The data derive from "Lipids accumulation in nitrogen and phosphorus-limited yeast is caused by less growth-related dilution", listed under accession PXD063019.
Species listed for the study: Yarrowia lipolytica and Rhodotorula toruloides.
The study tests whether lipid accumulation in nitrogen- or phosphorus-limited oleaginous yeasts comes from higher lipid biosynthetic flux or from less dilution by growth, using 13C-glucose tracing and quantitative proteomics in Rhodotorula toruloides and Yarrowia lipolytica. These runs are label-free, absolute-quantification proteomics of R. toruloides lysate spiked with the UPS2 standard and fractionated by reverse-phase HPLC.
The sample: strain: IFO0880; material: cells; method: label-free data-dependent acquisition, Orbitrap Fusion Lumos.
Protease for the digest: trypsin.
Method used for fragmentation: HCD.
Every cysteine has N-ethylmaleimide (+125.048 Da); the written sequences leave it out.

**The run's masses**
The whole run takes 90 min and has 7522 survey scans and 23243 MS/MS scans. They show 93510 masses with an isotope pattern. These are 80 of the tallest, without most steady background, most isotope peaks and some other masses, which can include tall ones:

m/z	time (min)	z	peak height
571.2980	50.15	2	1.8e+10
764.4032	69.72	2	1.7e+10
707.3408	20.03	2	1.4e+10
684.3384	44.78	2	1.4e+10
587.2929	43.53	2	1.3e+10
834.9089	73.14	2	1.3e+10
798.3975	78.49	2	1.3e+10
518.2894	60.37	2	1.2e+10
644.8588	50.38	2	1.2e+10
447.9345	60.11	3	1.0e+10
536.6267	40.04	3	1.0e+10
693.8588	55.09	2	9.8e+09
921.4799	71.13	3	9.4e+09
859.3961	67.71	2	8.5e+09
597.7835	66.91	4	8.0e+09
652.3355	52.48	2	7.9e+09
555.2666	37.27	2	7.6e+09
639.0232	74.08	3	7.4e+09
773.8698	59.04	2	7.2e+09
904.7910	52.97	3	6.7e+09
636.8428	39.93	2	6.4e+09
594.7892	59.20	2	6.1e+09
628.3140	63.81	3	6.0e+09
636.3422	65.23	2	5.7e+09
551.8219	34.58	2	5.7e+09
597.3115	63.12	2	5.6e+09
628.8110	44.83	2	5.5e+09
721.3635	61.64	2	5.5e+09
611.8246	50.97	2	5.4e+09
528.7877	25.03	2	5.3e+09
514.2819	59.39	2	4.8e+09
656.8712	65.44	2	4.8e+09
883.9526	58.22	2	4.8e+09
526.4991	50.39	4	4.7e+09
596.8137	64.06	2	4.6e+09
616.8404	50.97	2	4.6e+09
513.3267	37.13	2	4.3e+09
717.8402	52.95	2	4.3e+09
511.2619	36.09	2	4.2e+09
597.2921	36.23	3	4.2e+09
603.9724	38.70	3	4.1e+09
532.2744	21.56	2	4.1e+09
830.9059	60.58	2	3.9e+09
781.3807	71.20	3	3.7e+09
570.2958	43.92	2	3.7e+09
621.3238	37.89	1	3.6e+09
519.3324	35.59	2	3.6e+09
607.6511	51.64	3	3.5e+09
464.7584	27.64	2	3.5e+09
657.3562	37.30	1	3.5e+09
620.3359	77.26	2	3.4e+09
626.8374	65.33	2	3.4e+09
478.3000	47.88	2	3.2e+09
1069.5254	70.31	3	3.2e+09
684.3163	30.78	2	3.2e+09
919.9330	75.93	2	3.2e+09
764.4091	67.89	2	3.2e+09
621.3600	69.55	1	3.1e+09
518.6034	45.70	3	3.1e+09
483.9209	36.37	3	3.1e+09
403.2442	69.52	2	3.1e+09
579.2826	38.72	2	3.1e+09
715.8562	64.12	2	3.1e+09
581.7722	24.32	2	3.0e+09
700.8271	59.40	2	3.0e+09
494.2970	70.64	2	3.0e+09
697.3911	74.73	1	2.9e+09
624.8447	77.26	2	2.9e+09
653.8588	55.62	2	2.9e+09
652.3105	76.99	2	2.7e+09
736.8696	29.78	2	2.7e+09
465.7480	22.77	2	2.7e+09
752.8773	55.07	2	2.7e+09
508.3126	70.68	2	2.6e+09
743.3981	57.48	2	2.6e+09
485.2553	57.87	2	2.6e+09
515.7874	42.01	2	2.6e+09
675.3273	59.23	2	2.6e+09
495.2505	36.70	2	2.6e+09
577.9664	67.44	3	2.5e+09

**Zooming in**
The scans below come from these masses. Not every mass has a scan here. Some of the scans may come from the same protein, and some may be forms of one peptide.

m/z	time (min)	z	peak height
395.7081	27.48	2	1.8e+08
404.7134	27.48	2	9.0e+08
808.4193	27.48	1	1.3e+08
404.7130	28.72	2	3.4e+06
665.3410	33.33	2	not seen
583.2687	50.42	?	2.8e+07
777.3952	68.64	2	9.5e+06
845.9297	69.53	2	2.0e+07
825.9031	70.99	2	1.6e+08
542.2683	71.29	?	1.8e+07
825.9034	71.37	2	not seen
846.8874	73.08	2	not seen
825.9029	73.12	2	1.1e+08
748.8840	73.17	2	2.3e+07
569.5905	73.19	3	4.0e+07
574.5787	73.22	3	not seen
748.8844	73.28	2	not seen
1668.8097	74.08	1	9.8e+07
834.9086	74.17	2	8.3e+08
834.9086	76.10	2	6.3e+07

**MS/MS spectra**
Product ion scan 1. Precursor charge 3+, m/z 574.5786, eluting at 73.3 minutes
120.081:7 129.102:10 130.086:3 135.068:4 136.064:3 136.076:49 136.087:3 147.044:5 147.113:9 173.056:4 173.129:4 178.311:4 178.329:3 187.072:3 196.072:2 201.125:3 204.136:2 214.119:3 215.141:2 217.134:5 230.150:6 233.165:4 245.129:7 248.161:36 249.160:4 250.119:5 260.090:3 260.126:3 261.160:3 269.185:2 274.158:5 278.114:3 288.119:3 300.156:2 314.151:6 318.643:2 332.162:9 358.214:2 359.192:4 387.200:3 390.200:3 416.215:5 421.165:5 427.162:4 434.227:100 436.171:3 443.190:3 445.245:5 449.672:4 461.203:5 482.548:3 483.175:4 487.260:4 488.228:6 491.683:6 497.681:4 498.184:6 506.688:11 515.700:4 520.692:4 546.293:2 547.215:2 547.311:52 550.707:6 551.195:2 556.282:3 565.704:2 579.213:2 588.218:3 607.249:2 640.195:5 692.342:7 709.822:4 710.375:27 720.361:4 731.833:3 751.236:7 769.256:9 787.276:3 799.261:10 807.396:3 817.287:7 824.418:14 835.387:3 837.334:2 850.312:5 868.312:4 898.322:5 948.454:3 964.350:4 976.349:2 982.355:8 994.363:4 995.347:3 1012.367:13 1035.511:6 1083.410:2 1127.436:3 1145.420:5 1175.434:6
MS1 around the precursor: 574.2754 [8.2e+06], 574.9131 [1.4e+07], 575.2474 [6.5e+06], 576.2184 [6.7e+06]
Matches:
#1 DGSPFIEVNYLGETK + an iron(III) ion in place of three protons (+52.911 Da) (site open): probable, 90%
Identified fragments: {"120.081": "imm F", "129.102": "y1-H2O", "130.086": "y1-NH3", "136.076": "imm Y", "147.113": "y1", "173.056": "b2", "187.072": "int. GE", "214.119": "int. VN", "217.134": "int. PF-CO", "230.150": "y2-H2O", "233.165": "int. FI-CO", "245.129": "int. PF", "248.161": "y2", "250.119": "int. NY-CO", "260.090": "b3", "261.160": "int. FI", "274.158": "y5²⁺", "278.114": "int. NY", "288.119": "int. GET", "300.156": "int. LGE", "314.151": "int. SPF-H2O", "332.162": "int. SPF", "358.214": "int. PFI", "359.192": "y3-H2O", "416.215": "y4-H2O", "434.227": "y4", "445.245": "int. SPFI", "547.311": "y5", "710.375": "y6", "731.833": "y12²⁺", "799.261": "b7", "807.396": "y7-NH3", "824.418": "y7", "898.322": "b8", "994.363": "b9-H2O", "995.347": "b9-NH3", "1012.367": "b9", "1175.434": "b10"}

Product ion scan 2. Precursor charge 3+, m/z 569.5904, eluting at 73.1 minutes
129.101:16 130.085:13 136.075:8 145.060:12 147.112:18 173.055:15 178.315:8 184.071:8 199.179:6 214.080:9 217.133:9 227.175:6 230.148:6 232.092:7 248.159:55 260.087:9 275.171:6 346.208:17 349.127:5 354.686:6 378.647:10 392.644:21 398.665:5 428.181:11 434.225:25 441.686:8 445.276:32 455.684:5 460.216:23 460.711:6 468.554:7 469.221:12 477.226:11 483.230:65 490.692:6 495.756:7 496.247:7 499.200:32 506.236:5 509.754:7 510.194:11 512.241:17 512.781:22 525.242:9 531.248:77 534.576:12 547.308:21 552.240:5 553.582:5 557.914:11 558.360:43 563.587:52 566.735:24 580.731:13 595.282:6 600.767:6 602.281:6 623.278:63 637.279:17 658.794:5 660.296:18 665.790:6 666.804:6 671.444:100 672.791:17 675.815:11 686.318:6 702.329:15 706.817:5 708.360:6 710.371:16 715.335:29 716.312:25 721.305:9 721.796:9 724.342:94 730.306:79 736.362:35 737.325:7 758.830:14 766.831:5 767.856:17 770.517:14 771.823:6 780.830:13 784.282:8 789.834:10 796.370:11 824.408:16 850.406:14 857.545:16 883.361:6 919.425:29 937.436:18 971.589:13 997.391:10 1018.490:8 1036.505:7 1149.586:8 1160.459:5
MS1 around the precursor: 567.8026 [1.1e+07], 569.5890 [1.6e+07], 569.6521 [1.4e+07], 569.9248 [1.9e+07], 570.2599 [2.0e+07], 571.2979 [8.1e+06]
Compared with scan 1, the neutral mass is about 14.96 Da lighter. Recurring here: scan 1's b2, b3, y1, y2, y4, y5, y6 and y7. Moved by the same mass, divided by the ion's charge: scan 1's b7 to 784.282, b9 to 997.391, b10 to 1160.459, y12²⁺ to 724.342.
Matches:
#1 DGSPFIEVNYLGETK with a calcium ion in place of two protons (+37.947 Da) (unlocalised): probable, 90%
Identified fragments: {"129.101": "y1-H2O", "130.085": "y1-NH3", "136.075": "imm Y", "145.060": "a2", "147.112": "y1", "173.055": "b2", "230.148": "y2-H2O", "232.092": "a3", "248.159": "y2", "260.087": "b3", "434.225": "y4", "483.230": "y12³⁺", "512.241": "y13³⁺", "531.248": "y14³⁺", "547.308": "y5", "563.587": "parent-H2O³⁺", "602.281": "y10²⁺", "666.804": "y11-H2O²⁺", "675.815": "y11²⁺", "710.371": "y6", "715.335": "y12-H2O²⁺", "724.342": "y12²⁺", "767.856": "y13²⁺", "784.282": "b7", "796.370": "y14²⁺", "824.408": "y7", "997.391": "b9", "1160.459": "b10"}

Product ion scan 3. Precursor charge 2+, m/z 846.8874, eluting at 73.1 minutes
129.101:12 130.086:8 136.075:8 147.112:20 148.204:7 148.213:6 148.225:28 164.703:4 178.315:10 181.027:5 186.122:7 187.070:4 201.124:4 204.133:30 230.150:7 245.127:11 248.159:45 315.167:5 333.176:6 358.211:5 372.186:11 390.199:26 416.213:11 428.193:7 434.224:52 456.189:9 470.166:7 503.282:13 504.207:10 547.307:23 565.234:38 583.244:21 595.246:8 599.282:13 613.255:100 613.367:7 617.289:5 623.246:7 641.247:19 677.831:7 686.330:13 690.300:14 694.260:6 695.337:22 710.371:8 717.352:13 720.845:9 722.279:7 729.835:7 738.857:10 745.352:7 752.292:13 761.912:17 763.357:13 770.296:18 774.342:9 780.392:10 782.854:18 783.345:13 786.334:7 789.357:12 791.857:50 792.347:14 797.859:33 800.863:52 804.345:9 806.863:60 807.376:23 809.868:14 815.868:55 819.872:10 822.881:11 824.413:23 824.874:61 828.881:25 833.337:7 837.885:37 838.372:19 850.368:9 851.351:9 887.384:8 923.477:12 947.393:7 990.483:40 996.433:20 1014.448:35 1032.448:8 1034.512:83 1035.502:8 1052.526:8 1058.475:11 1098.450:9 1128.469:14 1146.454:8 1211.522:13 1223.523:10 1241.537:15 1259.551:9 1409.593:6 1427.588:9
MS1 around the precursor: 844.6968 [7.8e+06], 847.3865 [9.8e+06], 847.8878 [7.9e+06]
Matches: unassigned

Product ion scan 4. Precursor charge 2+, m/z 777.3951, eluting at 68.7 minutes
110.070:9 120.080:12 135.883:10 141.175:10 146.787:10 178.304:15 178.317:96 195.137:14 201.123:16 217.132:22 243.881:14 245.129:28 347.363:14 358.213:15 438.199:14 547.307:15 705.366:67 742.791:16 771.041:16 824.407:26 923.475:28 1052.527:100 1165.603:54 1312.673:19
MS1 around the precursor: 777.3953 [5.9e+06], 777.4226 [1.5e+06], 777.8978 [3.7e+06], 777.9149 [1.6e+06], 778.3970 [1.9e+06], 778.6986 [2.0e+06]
Matches:
#1 GSPFIEVNYLGETK: secure, 99%
Identified fragments: {"120.080": "imm F", "217.132": "int. PF-CO", "245.129": "int. PF", "358.213": "int. PFI", "547.307": "y5", "705.366": "y12²⁺", "824.407": "y7", "923.475": "y8", "1052.527": "y9", "1165.603": "y10", "1312.673": "y11"}

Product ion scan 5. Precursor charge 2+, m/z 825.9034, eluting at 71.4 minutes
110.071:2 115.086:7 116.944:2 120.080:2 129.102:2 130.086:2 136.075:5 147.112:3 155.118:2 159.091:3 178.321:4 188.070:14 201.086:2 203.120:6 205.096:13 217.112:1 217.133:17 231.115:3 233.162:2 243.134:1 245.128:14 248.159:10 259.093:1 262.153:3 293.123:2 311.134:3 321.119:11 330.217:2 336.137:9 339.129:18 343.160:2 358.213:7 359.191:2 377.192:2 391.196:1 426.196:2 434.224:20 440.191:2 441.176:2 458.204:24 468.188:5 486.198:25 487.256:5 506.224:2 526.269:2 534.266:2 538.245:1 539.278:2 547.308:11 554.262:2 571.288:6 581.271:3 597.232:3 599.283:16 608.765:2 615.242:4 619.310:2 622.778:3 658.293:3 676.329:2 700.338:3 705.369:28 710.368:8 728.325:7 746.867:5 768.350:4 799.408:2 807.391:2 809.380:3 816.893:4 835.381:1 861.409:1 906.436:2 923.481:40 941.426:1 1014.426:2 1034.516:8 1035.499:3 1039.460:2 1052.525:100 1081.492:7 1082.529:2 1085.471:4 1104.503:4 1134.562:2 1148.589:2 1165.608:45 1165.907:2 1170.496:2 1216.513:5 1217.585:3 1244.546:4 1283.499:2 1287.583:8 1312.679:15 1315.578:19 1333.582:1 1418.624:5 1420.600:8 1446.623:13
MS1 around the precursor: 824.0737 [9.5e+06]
Matches:
#1 D[Dehydrated]GSPFIEVNYLGETK: uncertain, 50%
#2 DGS[Dehydrated]PFIEVNYLGETK: uncertain, 40%
These differ only in where the modification sits.
Identified fragments under the best match: {"120.080": "imm F", "129.102": "y1-H2O", "130.086": "y1-NH3", "136.075": "imm Y", "147.112": "y1", "217.133": "int. PF-CO", "243.134": "int. IE", "245.128": "int. PF", "248.159": "y2", "311.134": "a4", "321.119": "b4-H2O", "339.129": "b4", "343.160": "int. EVN", "358.213": "int. PFI", "359.191": "y3-H2O", "391.196": "int. NYL", "434.224": "y4", "458.204": "a5", "468.188": "b5-H2O", "486.198": "b5", "487.256": "int. PFIE", "506.224": "int. EVNY", "547.308": "y5", "571.288": "a6", "581.271": "b6-H2O", "599.283": "b6", "705.369": "y12²⁺", "710.368": "y6", "728.325": "b7", "807.391": "y7-NH3", "809.380": "b8-H2O", "816.893": "parent-H2O²⁺", "923.481": "y8", "1034.516": "y9-H2O", "1035.499": "y9-NH3", "1052.525": "y9", "1104.503": "b10", "1148.589": "y10-NH3", "1165.608": "y10", "1217.585": "b11", "1312.679": "y11"}

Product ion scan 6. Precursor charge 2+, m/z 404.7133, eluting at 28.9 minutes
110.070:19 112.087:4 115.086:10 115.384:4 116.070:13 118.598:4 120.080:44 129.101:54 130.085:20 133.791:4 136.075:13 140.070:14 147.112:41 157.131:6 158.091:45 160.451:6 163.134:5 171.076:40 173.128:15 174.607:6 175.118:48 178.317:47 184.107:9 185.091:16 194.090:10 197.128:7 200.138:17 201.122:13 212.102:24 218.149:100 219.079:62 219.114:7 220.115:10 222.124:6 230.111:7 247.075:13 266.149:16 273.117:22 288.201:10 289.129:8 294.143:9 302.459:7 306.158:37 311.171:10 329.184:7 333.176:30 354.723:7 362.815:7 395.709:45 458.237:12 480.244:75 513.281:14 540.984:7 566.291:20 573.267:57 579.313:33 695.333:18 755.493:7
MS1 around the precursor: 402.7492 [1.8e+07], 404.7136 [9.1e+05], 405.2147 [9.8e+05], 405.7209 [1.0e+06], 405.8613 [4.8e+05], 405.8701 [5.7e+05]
Matches:
#1 QTVFDAK: probable, 95%
Identified fragments: {"120.080": "imm F", "129.101": "y1-H2O", "130.085": "y1-NH3", "147.112": "y1", "200.138": "y2-H2O", "201.122": "y2-NH3", "212.102": "b2-H2O", "218.149": "y2", "230.111": "b2", "311.171": "b3-H2O", "329.184": "b3", "333.176": "y3", "395.709": "parent-H2O²⁺", "458.237": "b4-H2O", "480.244": "y4", "573.267": "b5-H2O", "579.313": "y5"}

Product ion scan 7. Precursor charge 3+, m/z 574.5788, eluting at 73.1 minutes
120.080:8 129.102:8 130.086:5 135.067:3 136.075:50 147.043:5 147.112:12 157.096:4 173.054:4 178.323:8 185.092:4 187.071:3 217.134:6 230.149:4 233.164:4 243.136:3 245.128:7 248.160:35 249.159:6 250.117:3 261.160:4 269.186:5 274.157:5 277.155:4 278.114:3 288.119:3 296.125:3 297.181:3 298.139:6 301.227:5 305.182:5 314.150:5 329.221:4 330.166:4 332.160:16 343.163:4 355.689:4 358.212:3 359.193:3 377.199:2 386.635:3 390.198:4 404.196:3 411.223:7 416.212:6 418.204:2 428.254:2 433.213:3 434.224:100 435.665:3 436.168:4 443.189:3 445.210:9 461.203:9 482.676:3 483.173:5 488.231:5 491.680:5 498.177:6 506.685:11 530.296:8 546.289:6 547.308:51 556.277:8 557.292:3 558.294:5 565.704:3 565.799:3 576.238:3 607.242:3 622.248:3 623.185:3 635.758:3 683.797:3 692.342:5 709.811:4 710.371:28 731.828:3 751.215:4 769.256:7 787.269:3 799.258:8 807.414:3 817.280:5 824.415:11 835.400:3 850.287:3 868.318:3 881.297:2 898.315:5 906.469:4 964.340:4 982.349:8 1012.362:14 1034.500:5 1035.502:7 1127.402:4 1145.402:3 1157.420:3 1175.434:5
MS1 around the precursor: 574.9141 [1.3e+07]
The same precursor as scan 1 and at about the same time. Recurring here: that scan's y1, y2, y4, y5, y5²⁺, y6, y7 and y12²⁺.
Matches:
#1 DGSPFIEVNYLGETK plus an iron(III) ion in place of three protons (+52.911 Da), site not determined: probable, 90%
Identified fragments: {"120.080": "imm F", "129.102": "y1-H2O", "130.086": "y1-NH3", "136.075": "imm Y", "147.112": "y1", "157.096": "int. SP-CO", "173.054": "b2", "185.092": "int. SP", "187.071": "int. GE", "217.134": "int. PF-CO", "230.149": "y2-H2O", "233.164": "int. FI-CO", "245.128": "int. PF", "248.160": "y2", "249.159": "int. YL-CO", "250.117": "int. NY-CO", "261.160": "int. FI", "274.157": "y5²⁺", "277.155": "int. YL", "278.114": "int. NY", "288.119": "int. GET", "314.150": "int. SPF-H2O", "332.160": "int. SPF", "355.689": "y6²⁺", "358.212": "int. PFI", "359.193": "y3-H2O", "377.199": "y3", "404.196": "y7-NH3²⁺", "416.212": "y4-H2O", "434.224": "y4", "547.308": "y5", "710.371": "y6", "731.828": "y12²⁺", "824.415": "y7", "898.315": "b8", "1012.362": "b9", "1157.420": "b10-H2O", "1175.434": "b10"}

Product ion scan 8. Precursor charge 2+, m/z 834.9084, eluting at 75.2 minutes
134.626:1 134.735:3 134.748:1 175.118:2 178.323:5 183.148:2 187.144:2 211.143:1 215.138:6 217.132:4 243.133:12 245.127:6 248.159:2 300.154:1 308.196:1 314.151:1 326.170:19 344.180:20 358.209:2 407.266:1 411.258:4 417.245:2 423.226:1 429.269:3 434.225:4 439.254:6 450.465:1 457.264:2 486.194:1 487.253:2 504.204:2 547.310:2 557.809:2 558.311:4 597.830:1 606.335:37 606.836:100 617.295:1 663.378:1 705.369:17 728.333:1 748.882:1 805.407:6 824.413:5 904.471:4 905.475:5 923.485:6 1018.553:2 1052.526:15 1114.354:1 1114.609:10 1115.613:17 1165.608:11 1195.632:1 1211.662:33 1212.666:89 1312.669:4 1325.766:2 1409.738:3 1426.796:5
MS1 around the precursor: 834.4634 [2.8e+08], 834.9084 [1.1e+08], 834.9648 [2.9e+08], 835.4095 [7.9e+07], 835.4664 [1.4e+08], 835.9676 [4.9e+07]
Against scan 2, the neutral mass is about 37.95 Da lighter. Shared peaks include scan 2's y2, y4, y5 and y7. Moved by the same mass, divided by the ion's charge: that scan's y12²⁺ to 705.369, y13²⁺ to 748.882.
Matches:
#1 DGSPFIEVNYLGETK: secure, 99%
Identified fragments: {"248.159": "y2", "434.225": "y4", "486.194": "b5-H2O", "504.204": "b5", "547.310": "y5", "617.295": "b6", "705.369": "y12²⁺", "728.333": "b7-H2O", "748.882": "y13²⁺", "824.413": "y7", "905.475": "y8-H2O", "923.485": "y8", "1052.526": "y9", "1165.608": "y10", "1312.669": "y11", "1409.738": "y12"}
Further peaks fit a co-eluting peptide: LETLPPIVSATEIER (2+), giving y1 175.118, b2 243.133, b3 344.180, y3 417.245, b4 457.264, y7 805.407, y8 904.471, y10 1114.609, y11 1211.662

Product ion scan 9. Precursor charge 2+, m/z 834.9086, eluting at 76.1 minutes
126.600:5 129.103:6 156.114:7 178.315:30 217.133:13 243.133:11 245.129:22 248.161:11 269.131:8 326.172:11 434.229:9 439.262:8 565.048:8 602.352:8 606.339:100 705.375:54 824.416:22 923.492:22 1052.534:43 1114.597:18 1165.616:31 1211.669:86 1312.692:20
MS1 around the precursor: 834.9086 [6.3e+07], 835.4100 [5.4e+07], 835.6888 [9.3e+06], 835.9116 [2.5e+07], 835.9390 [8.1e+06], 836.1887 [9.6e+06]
The same precursor as scan 8. Recurring here: scan 8's y2, y4, y7, y8, y9, y10, y11 and y12²⁺.
Matches:
#1 DGSPFIEVNYLGETK: secure, 99%
Identified fragments: {"129.103": "y1-H2O", "248.161": "y2", "434.229": "y4", "705.375": "y12²⁺", "824.416": "y7", "923.492": "y8", "1052.534": "y9", "1165.616": "y10", "1312.692": "y11"}

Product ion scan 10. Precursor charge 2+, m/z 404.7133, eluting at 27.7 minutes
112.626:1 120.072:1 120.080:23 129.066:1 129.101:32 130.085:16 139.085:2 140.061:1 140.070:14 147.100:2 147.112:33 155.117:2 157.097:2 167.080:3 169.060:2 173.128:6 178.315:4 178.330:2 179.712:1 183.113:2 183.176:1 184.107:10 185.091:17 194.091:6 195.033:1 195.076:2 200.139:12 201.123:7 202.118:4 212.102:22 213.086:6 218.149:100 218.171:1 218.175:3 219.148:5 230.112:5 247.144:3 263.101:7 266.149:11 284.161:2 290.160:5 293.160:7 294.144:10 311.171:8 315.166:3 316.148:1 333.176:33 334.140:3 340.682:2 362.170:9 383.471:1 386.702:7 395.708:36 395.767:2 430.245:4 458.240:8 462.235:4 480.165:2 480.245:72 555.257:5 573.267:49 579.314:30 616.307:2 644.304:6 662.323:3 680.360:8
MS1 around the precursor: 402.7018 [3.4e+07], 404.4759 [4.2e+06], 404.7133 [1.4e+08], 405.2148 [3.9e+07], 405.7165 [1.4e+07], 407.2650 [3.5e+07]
The same precursor as scan 6. Recurring here: scan 6's b2, y1, y2, y3, y4 and y5.
Matches:
#1 QTVFDAK: secure, 99%
Identified fragments: {"120.080": "imm F", "129.101": "y1-H2O", "130.085": "y1-NH3", "147.112": "y1", "200.139": "y2-H2O", "201.123": "y2-NH3", "202.118": "a2", "212.102": "b2-H2O", "213.086": "b2-NH3", "218.149": "y2", "219.148": "int. VF-CO", "230.112": "b2", "247.144": "int. VF", "263.101": "int. FD", "290.160": "y5²⁺", "311.171": "b3-H2O", "315.166": "y3-H2O", "316.148": "y3-NH3", "333.176": "y3", "334.140": "int. FDA", "340.682": "y6²⁺", "362.170": "int. VFD", "395.708": "parent-H2O²⁺", "458.240": "b4-H2O", "462.235": "y4-H2O", "480.245": "y4", "573.267": "b5-H2O", "579.314": "y5", "644.304": "b6-H2O", "680.360": "y6"}

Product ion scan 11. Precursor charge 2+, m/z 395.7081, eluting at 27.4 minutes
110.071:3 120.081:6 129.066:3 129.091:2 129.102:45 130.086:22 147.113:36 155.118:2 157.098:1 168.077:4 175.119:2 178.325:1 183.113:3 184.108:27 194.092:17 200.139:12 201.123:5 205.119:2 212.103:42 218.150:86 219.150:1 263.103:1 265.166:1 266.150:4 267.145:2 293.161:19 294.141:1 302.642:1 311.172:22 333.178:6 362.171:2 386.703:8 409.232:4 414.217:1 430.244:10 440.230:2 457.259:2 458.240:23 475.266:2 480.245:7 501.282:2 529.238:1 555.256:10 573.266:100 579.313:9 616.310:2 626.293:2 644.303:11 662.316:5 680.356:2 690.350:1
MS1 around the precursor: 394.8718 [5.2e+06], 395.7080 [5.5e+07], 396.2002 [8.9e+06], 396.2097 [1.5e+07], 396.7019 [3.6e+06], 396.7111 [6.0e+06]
Compared with scan 6, this peptide measures about 18.01 Da lighter. The peaks in common include scan 6's y1, y2, y3, y4 and y5. Shifted by that mass: that scan's b2 to 212.103, b3 to 311.172.
Matches:
#1 QT[Dehydrated]VFDAK: probable, 85%
#2 anything else: outside chance, 15%
Identified fragments: {"120.081": "imm F", "129.102": "y1-H2O", "130.086": "y1-NH3", "147.113": "y1", "155.118": "int. T[Dehydrated]V-CO", "183.113": "int. T[Dehydrated]V", "184.108": "a2", "194.092": "b2-H2O", "200.139": "y2-H2O", "201.123": "y2-NH3", "212.103": "b2", "218.150": "y2", "263.103": "int. FD", "293.161": "b3-H2O", "294.141": "b3-NH3", "311.172": "b3", "333.178": "y3", "362.171": "int. VFD", "386.703": "parent-H2O²⁺", "430.244": "a4", "440.230": "b4-H2O", "458.240": "b4", "480.245": "y4", "555.256": "b5-H2O", "573.266": "b5", "579.313": "y5", "616.310": "a6", "626.293": "b6-H2O", "644.303": "b6"}

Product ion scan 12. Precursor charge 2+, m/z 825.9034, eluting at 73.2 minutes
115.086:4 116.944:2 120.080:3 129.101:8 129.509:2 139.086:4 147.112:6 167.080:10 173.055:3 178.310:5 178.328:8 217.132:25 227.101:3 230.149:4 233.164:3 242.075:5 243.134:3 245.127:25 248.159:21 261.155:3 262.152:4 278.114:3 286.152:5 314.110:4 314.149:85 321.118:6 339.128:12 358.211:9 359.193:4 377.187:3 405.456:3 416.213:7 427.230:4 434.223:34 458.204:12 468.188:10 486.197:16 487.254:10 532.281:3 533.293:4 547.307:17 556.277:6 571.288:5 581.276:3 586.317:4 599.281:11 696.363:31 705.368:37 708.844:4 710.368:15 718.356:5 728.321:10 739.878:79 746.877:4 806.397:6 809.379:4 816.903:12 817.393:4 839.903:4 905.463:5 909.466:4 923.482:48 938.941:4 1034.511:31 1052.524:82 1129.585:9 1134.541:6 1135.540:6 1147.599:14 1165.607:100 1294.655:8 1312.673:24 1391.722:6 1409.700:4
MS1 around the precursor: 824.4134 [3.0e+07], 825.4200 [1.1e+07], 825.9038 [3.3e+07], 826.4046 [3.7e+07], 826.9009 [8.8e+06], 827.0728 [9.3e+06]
Against scan 8, the neutral mass is about 18.01 Da lighter. Shared peaks include that scan's y2, y4, y5, y8, y9, y10, y11 and y12²⁺. Shifted by that mass, divided by the ion's charge: that scan's b5 to 486.197, b6 to 599.281, y13²⁺ to 739.878.
Matches:
#1 DGS[Dehydrated]PFIEVNYLGETK: probable, 85%
#2 anything else: outside chance, 15%
Identified fragments: {"120.080": "imm F", "129.101": "y1-H2O", "139.086": "int. S[Dehydrated]P-CO", "147.112": "y1", "167.080": "int. S[Dehydrated]P", "173.055": "b2", "217.132": "int. PF-CO", "230.149": "y2-H2O", "242.075": "b3", "243.134": "int. IE", "245.127": "int. PF", "248.159": "y2", "278.114": "int. NY", "314.149": "int. S[Dehydrated]PF", "321.118": "b4-H2O", "339.128": "b4", "358.211": "int. PFI", "359.193": "y3-H2O", "416.213": "y4-H2O", "427.230": "int. S[Dehydrated]PFI", "434.223": "y4", "458.204": "a5", "468.188": "b5-H2O", "486.197": "b5", "487.254": "int. PFIE", "547.307": "y5", "571.288": "a6", "581.276": "b6-H2O", "599.281": "b6", "696.363": "y12-H2O²⁺", "705.368": "y12²⁺", "710.368": "y6", "728.321": "b7", "739.878": "y13²⁺", "806.397": "y7-H2O", "809.379": "b8-H2O", "816.903": "parent-H2O²⁺", "817.393": "parent-NH3²⁺", "905.463": "y8-H2O", "923.482": "y8", "1034.511": "y9-H2O", "1052.524": "y9", "1147.599": "y10-H2O", "1165.607": "y10", "1294.655": "y11-H2O", "1312.673": "y11", "1391.722": "y12-H2O"}

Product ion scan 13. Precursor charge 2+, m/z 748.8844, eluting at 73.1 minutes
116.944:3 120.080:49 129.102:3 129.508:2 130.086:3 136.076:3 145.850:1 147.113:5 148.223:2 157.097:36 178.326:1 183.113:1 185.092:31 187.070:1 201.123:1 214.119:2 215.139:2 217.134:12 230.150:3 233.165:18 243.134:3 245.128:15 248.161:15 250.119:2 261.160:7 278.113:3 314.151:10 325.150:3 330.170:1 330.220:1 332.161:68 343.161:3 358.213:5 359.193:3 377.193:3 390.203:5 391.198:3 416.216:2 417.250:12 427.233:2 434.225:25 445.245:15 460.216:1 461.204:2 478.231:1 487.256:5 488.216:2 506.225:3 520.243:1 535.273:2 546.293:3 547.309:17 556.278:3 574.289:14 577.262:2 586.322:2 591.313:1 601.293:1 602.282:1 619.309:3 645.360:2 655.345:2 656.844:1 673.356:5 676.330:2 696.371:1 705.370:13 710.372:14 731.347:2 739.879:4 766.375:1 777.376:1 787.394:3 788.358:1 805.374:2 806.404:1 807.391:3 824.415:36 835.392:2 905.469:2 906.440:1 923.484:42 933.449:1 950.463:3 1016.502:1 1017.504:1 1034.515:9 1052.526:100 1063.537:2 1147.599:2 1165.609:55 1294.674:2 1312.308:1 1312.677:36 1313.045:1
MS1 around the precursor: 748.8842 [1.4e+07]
Compared with scan 4, the neutral mass is about 57.02 Da lighter. The peaks in common include scan 4's y5, y7, y8, y9, y10, y11 and y12²⁺.
Matches:
#1 SPFIEVNYLGETK: secure, 99%
Identified fragments: {"120.080": "imm F", "129.102": "y1-H2O", "130.086": "y1-NH3", "136.076": "imm Y", "147.113": "y1", "157.097": "a2", "185.092": "b2", "187.070": "int. GE", "214.119": "int. VN", "215.139": "int. IE-CO", "217.134": "int. PF-CO", "230.150": "y2-H2O", "233.165": "int. FI-CO", "243.134": "int. IE", "245.128": "int. PF", "248.161": "y2", "250.119": "int. NY-CO", "261.160": "int. FI", "278.113": "int. NY", "314.151": "b3-H2O", "325.150": "int. EVN-H2O", "332.161": "b3", "343.161": "int. EVN", "358.213": "int. PFI", "359.193": "y3-H2O", "390.203": "int. FIE", "391.198": "int. NYL", "416.216": "y4-H2O", "417.250": "a4", "427.233": "b4-H2O", "434.225": "y4", "445.245": "b4", "487.256": "int. PFIE", "506.225": "int. EVNY", "546.293": "a5", "547.309": "y5", "556.278": "b5-H2O", "574.289": "b5", "586.322": "int. PFIEV", "645.360": "a6", "655.345": "b6-H2O", "656.844": "y11²⁺", "673.356": "b6", "696.371": "y12-H2O²⁺", "705.370": "y12²⁺", "710.372": "y6", "739.879": "parent-H2O²⁺", "787.394": "b7", "806.404": "y7-H2O", "807.391": "y7-NH3", "824.415": "y7", "905.469": "y8-H2O", "923.484": "y8", "950.463": "b8", "1034.515": "y9-H2O", "1052.526": "y9", "1063.537": "b9", "1147.599": "y10-H2O", "1165.609": "y10", "1294.674": "y11-H2O", "1312.677": "y11"}

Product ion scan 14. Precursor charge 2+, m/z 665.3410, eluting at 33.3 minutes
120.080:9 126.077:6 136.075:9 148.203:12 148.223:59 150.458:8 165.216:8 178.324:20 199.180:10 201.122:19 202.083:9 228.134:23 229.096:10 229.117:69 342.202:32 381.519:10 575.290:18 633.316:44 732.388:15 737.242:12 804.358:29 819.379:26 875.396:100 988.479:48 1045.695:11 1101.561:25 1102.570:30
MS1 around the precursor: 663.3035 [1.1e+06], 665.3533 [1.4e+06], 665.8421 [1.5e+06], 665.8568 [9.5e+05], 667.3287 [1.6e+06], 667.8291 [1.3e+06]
Matches:
#1 VEIIANDQGNRT: probable, 90%
Identified fragments: {"201.122": "a2", "229.117": "b2", "342.202": "b3", "575.290": "y5", "804.358": "y7", "875.396": "y8", "988.479": "y9", "1101.561": "y10", "1102.570": "y10 isotope"}

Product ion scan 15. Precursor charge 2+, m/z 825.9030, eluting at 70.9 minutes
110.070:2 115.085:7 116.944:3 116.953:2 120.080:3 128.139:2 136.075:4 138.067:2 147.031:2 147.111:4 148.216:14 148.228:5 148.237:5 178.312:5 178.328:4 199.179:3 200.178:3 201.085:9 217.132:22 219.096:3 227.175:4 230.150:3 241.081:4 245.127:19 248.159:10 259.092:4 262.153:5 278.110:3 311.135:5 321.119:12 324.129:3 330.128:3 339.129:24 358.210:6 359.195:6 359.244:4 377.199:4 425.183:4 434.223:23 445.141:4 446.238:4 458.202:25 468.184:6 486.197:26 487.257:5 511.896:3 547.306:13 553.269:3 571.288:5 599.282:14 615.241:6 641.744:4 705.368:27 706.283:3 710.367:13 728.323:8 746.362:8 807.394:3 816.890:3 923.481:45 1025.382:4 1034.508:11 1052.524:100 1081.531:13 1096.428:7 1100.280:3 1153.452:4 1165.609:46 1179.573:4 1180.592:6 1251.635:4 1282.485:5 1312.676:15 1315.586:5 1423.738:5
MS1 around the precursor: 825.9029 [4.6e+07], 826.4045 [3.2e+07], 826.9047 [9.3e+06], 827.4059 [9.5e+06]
Matches:
#1 D[Dehydrated]GSPFIEVNYLGETK: uncertain, 50%
#2 DGS[Dehydrated]PFIEVNYLGETK: uncertain, 40%
These differ only in where the modification sits.
Identified fragments under the best match: {"120.080": "imm F", "136.075": "imm Y", "147.111": "y1", "217.132": "int. PF-CO", "230.150": "y2-H2O", "245.127": "int. PF", "248.159": "y2", "278.110": "int. NY", "311.135": "a4", "321.119": "b4-H2O", "339.129": "b4", "358.210": "int. PFI", "359.195": "y3-H2O", "377.199": "y3", "434.223": "y4", "458.202": "a5", "468.184": "b5-H2O", "486.197": "b5", "487.257": "int. PFIE", "547.306": "y5", "571.288": "a6", "599.282": "b6", "705.368": "y12²⁺", "710.367": "y6", "728.323": "b7", "816.890": "parent-H2O²⁺", "923.481": "y8", "1034.508": "y9-H2O", "1052.524": "y9", "1165.609": "y10", "1312.676": "y11"}

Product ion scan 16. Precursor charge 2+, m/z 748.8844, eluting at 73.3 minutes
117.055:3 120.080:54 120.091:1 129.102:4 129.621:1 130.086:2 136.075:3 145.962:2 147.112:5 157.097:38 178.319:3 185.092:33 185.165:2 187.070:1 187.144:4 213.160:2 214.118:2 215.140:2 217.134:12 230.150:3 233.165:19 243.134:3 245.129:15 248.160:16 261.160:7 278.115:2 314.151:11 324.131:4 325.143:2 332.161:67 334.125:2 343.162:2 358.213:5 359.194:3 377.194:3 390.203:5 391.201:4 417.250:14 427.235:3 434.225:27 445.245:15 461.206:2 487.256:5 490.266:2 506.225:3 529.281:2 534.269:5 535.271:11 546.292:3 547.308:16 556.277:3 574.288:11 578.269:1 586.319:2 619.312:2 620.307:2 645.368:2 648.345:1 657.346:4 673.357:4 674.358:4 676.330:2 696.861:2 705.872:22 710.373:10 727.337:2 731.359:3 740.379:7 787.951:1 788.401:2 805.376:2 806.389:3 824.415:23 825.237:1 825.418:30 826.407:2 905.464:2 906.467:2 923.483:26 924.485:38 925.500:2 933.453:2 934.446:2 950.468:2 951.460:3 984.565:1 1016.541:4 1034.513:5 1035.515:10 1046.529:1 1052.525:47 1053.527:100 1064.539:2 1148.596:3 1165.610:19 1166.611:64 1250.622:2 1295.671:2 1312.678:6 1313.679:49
Same precursor as scan 13 and at about the same time. Recurring here: that scan's y4, y5, y6, y7, y8, y9, y10 and y11.
Matches:
#1 SPFIEVNYLGETK: secure, 99%
Identified fragments: {"120.080": "imm F", "129.102": "y1-H2O", "130.086": "y1-NH3", "136.075": "imm Y", "147.112": "y1", "157.097": "a2", "185.092": "b2", "187.070": "int. GE", "214.118": "int. VN", "215.140": "int. IE-CO", "217.134": "int. PF-CO", "230.150": "y2-H2O", "233.165": "int. FI-CO", "243.134": "int. IE", "245.129": "int. PF", "248.160": "y2", "261.160": "int. FI", "278.115": "int. NY", "314.151": "b3-H2O", "332.161": "b3", "343.162": "int. EVN", "358.213": "int. PFI", "359.194": "y3-H2O", "390.203": "int. FIE", "417.250": "a4", "427.235": "b4-H2O", "434.225": "y4", "445.245": "b4", "487.256": "int. PFIE", "490.266": "int. VNYL", "506.225": "int. EVNY", "546.292": "a5", "547.308": "y5", "556.277": "b5-H2O", "574.288": "b5", "673.357": "b6", "696.861": "y12-NH3²⁺", "710.373": "y6", "740.379": "parent-NH3²⁺", "824.415": "y7", "923.483": "y8", "950.468": "b8", "1034.513": "y9-H2O", "1046.529": "b9-NH3", "1052.525": "y9", "1165.610": "y10", "1312.678": "y11"}

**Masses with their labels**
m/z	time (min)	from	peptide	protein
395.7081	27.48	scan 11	QT[Dehydrated]VFDAK	non-chaperonin molecular chaperone ATPase (A0A0K3CKS4)
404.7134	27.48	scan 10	QTVFDAK	non-chaperonin molecular chaperone ATPase (A0A0K3CKS4)
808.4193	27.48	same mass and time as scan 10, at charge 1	QTVFDAK	non-chaperonin molecular chaperone ATPase (A0A0K3CKS4)
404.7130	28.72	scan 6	QTVFDAK	non-chaperonin molecular chaperone ATPase (A0A0K3CKS4)
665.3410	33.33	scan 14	VEIIANDQGNRT	non-chaperonin molecular chaperone ATPase (A0A0K3CKS4)
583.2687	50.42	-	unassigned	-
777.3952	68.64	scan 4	GSPFIEVNYLGETK	non-chaperonin molecular chaperone ATPase (A0A0K3CKS4)
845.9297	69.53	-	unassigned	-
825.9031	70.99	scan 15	D[Dehydrated]GSPFIEVNYLGETK (site uncertain)	non-chaperonin molecular chaperone ATPase (A0A0K3CKS4)
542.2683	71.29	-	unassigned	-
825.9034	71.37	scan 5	D[Dehydrated]GSPFIEVNYLGETK (site uncertain)	non-chaperonin molecular chaperone ATPase (A0A0K3CKS4)
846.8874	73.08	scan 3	unassigned	-
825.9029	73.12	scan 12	DGS[Dehydrated]PFIEVNYLGETK	non-chaperonin molecular chaperone ATPase (A0A0K3CKS4)
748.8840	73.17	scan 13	SPFIEVNYLGETK	non-chaperonin molecular chaperone ATPase (A0A0K3CKS4)
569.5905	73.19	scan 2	DGSPFIEVNYLGETK, carrying a calcium ion in place of two protons (+37.947 Da) at an undetermined site	non-chaperonin molecular chaperone ATPase (A0A0K3CKS4)
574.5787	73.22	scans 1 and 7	DGSPFIEVNYLGETK plus an iron(III) ion in place of three protons (+52.911 Da), site not determined	non-chaperonin molecular chaperone ATPase (A0A0K3CKS4)
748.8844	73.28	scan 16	SPFIEVNYLGETK	non-chaperonin molecular chaperone ATPase (A0A0K3CKS4)
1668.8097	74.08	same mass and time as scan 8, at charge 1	DGSPFIEVNYLGETK	non-chaperonin molecular chaperone ATPase (A0A0K3CKS4)
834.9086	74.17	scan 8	DGSPFIEVNYLGETK	non-chaperonin molecular chaperone ATPase (A0A0K3CKS4)
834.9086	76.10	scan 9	DGSPFIEVNYLGETK	non-chaperonin molecular chaperone ATPase (A0A0K3CKS4)

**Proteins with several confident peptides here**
- Scans 1, 2, 4, 5, 6, 7, 8, 9, 10, 11, 12, 13, 14, 15 and 16: 5 peptides of non-chaperonin molecular chaperone ATPase (FGENESH: predicted gene_9.267, A0A0K3CKS4). These scans cover residues 43-54, 82-88 and 115-129 of its 629 residues.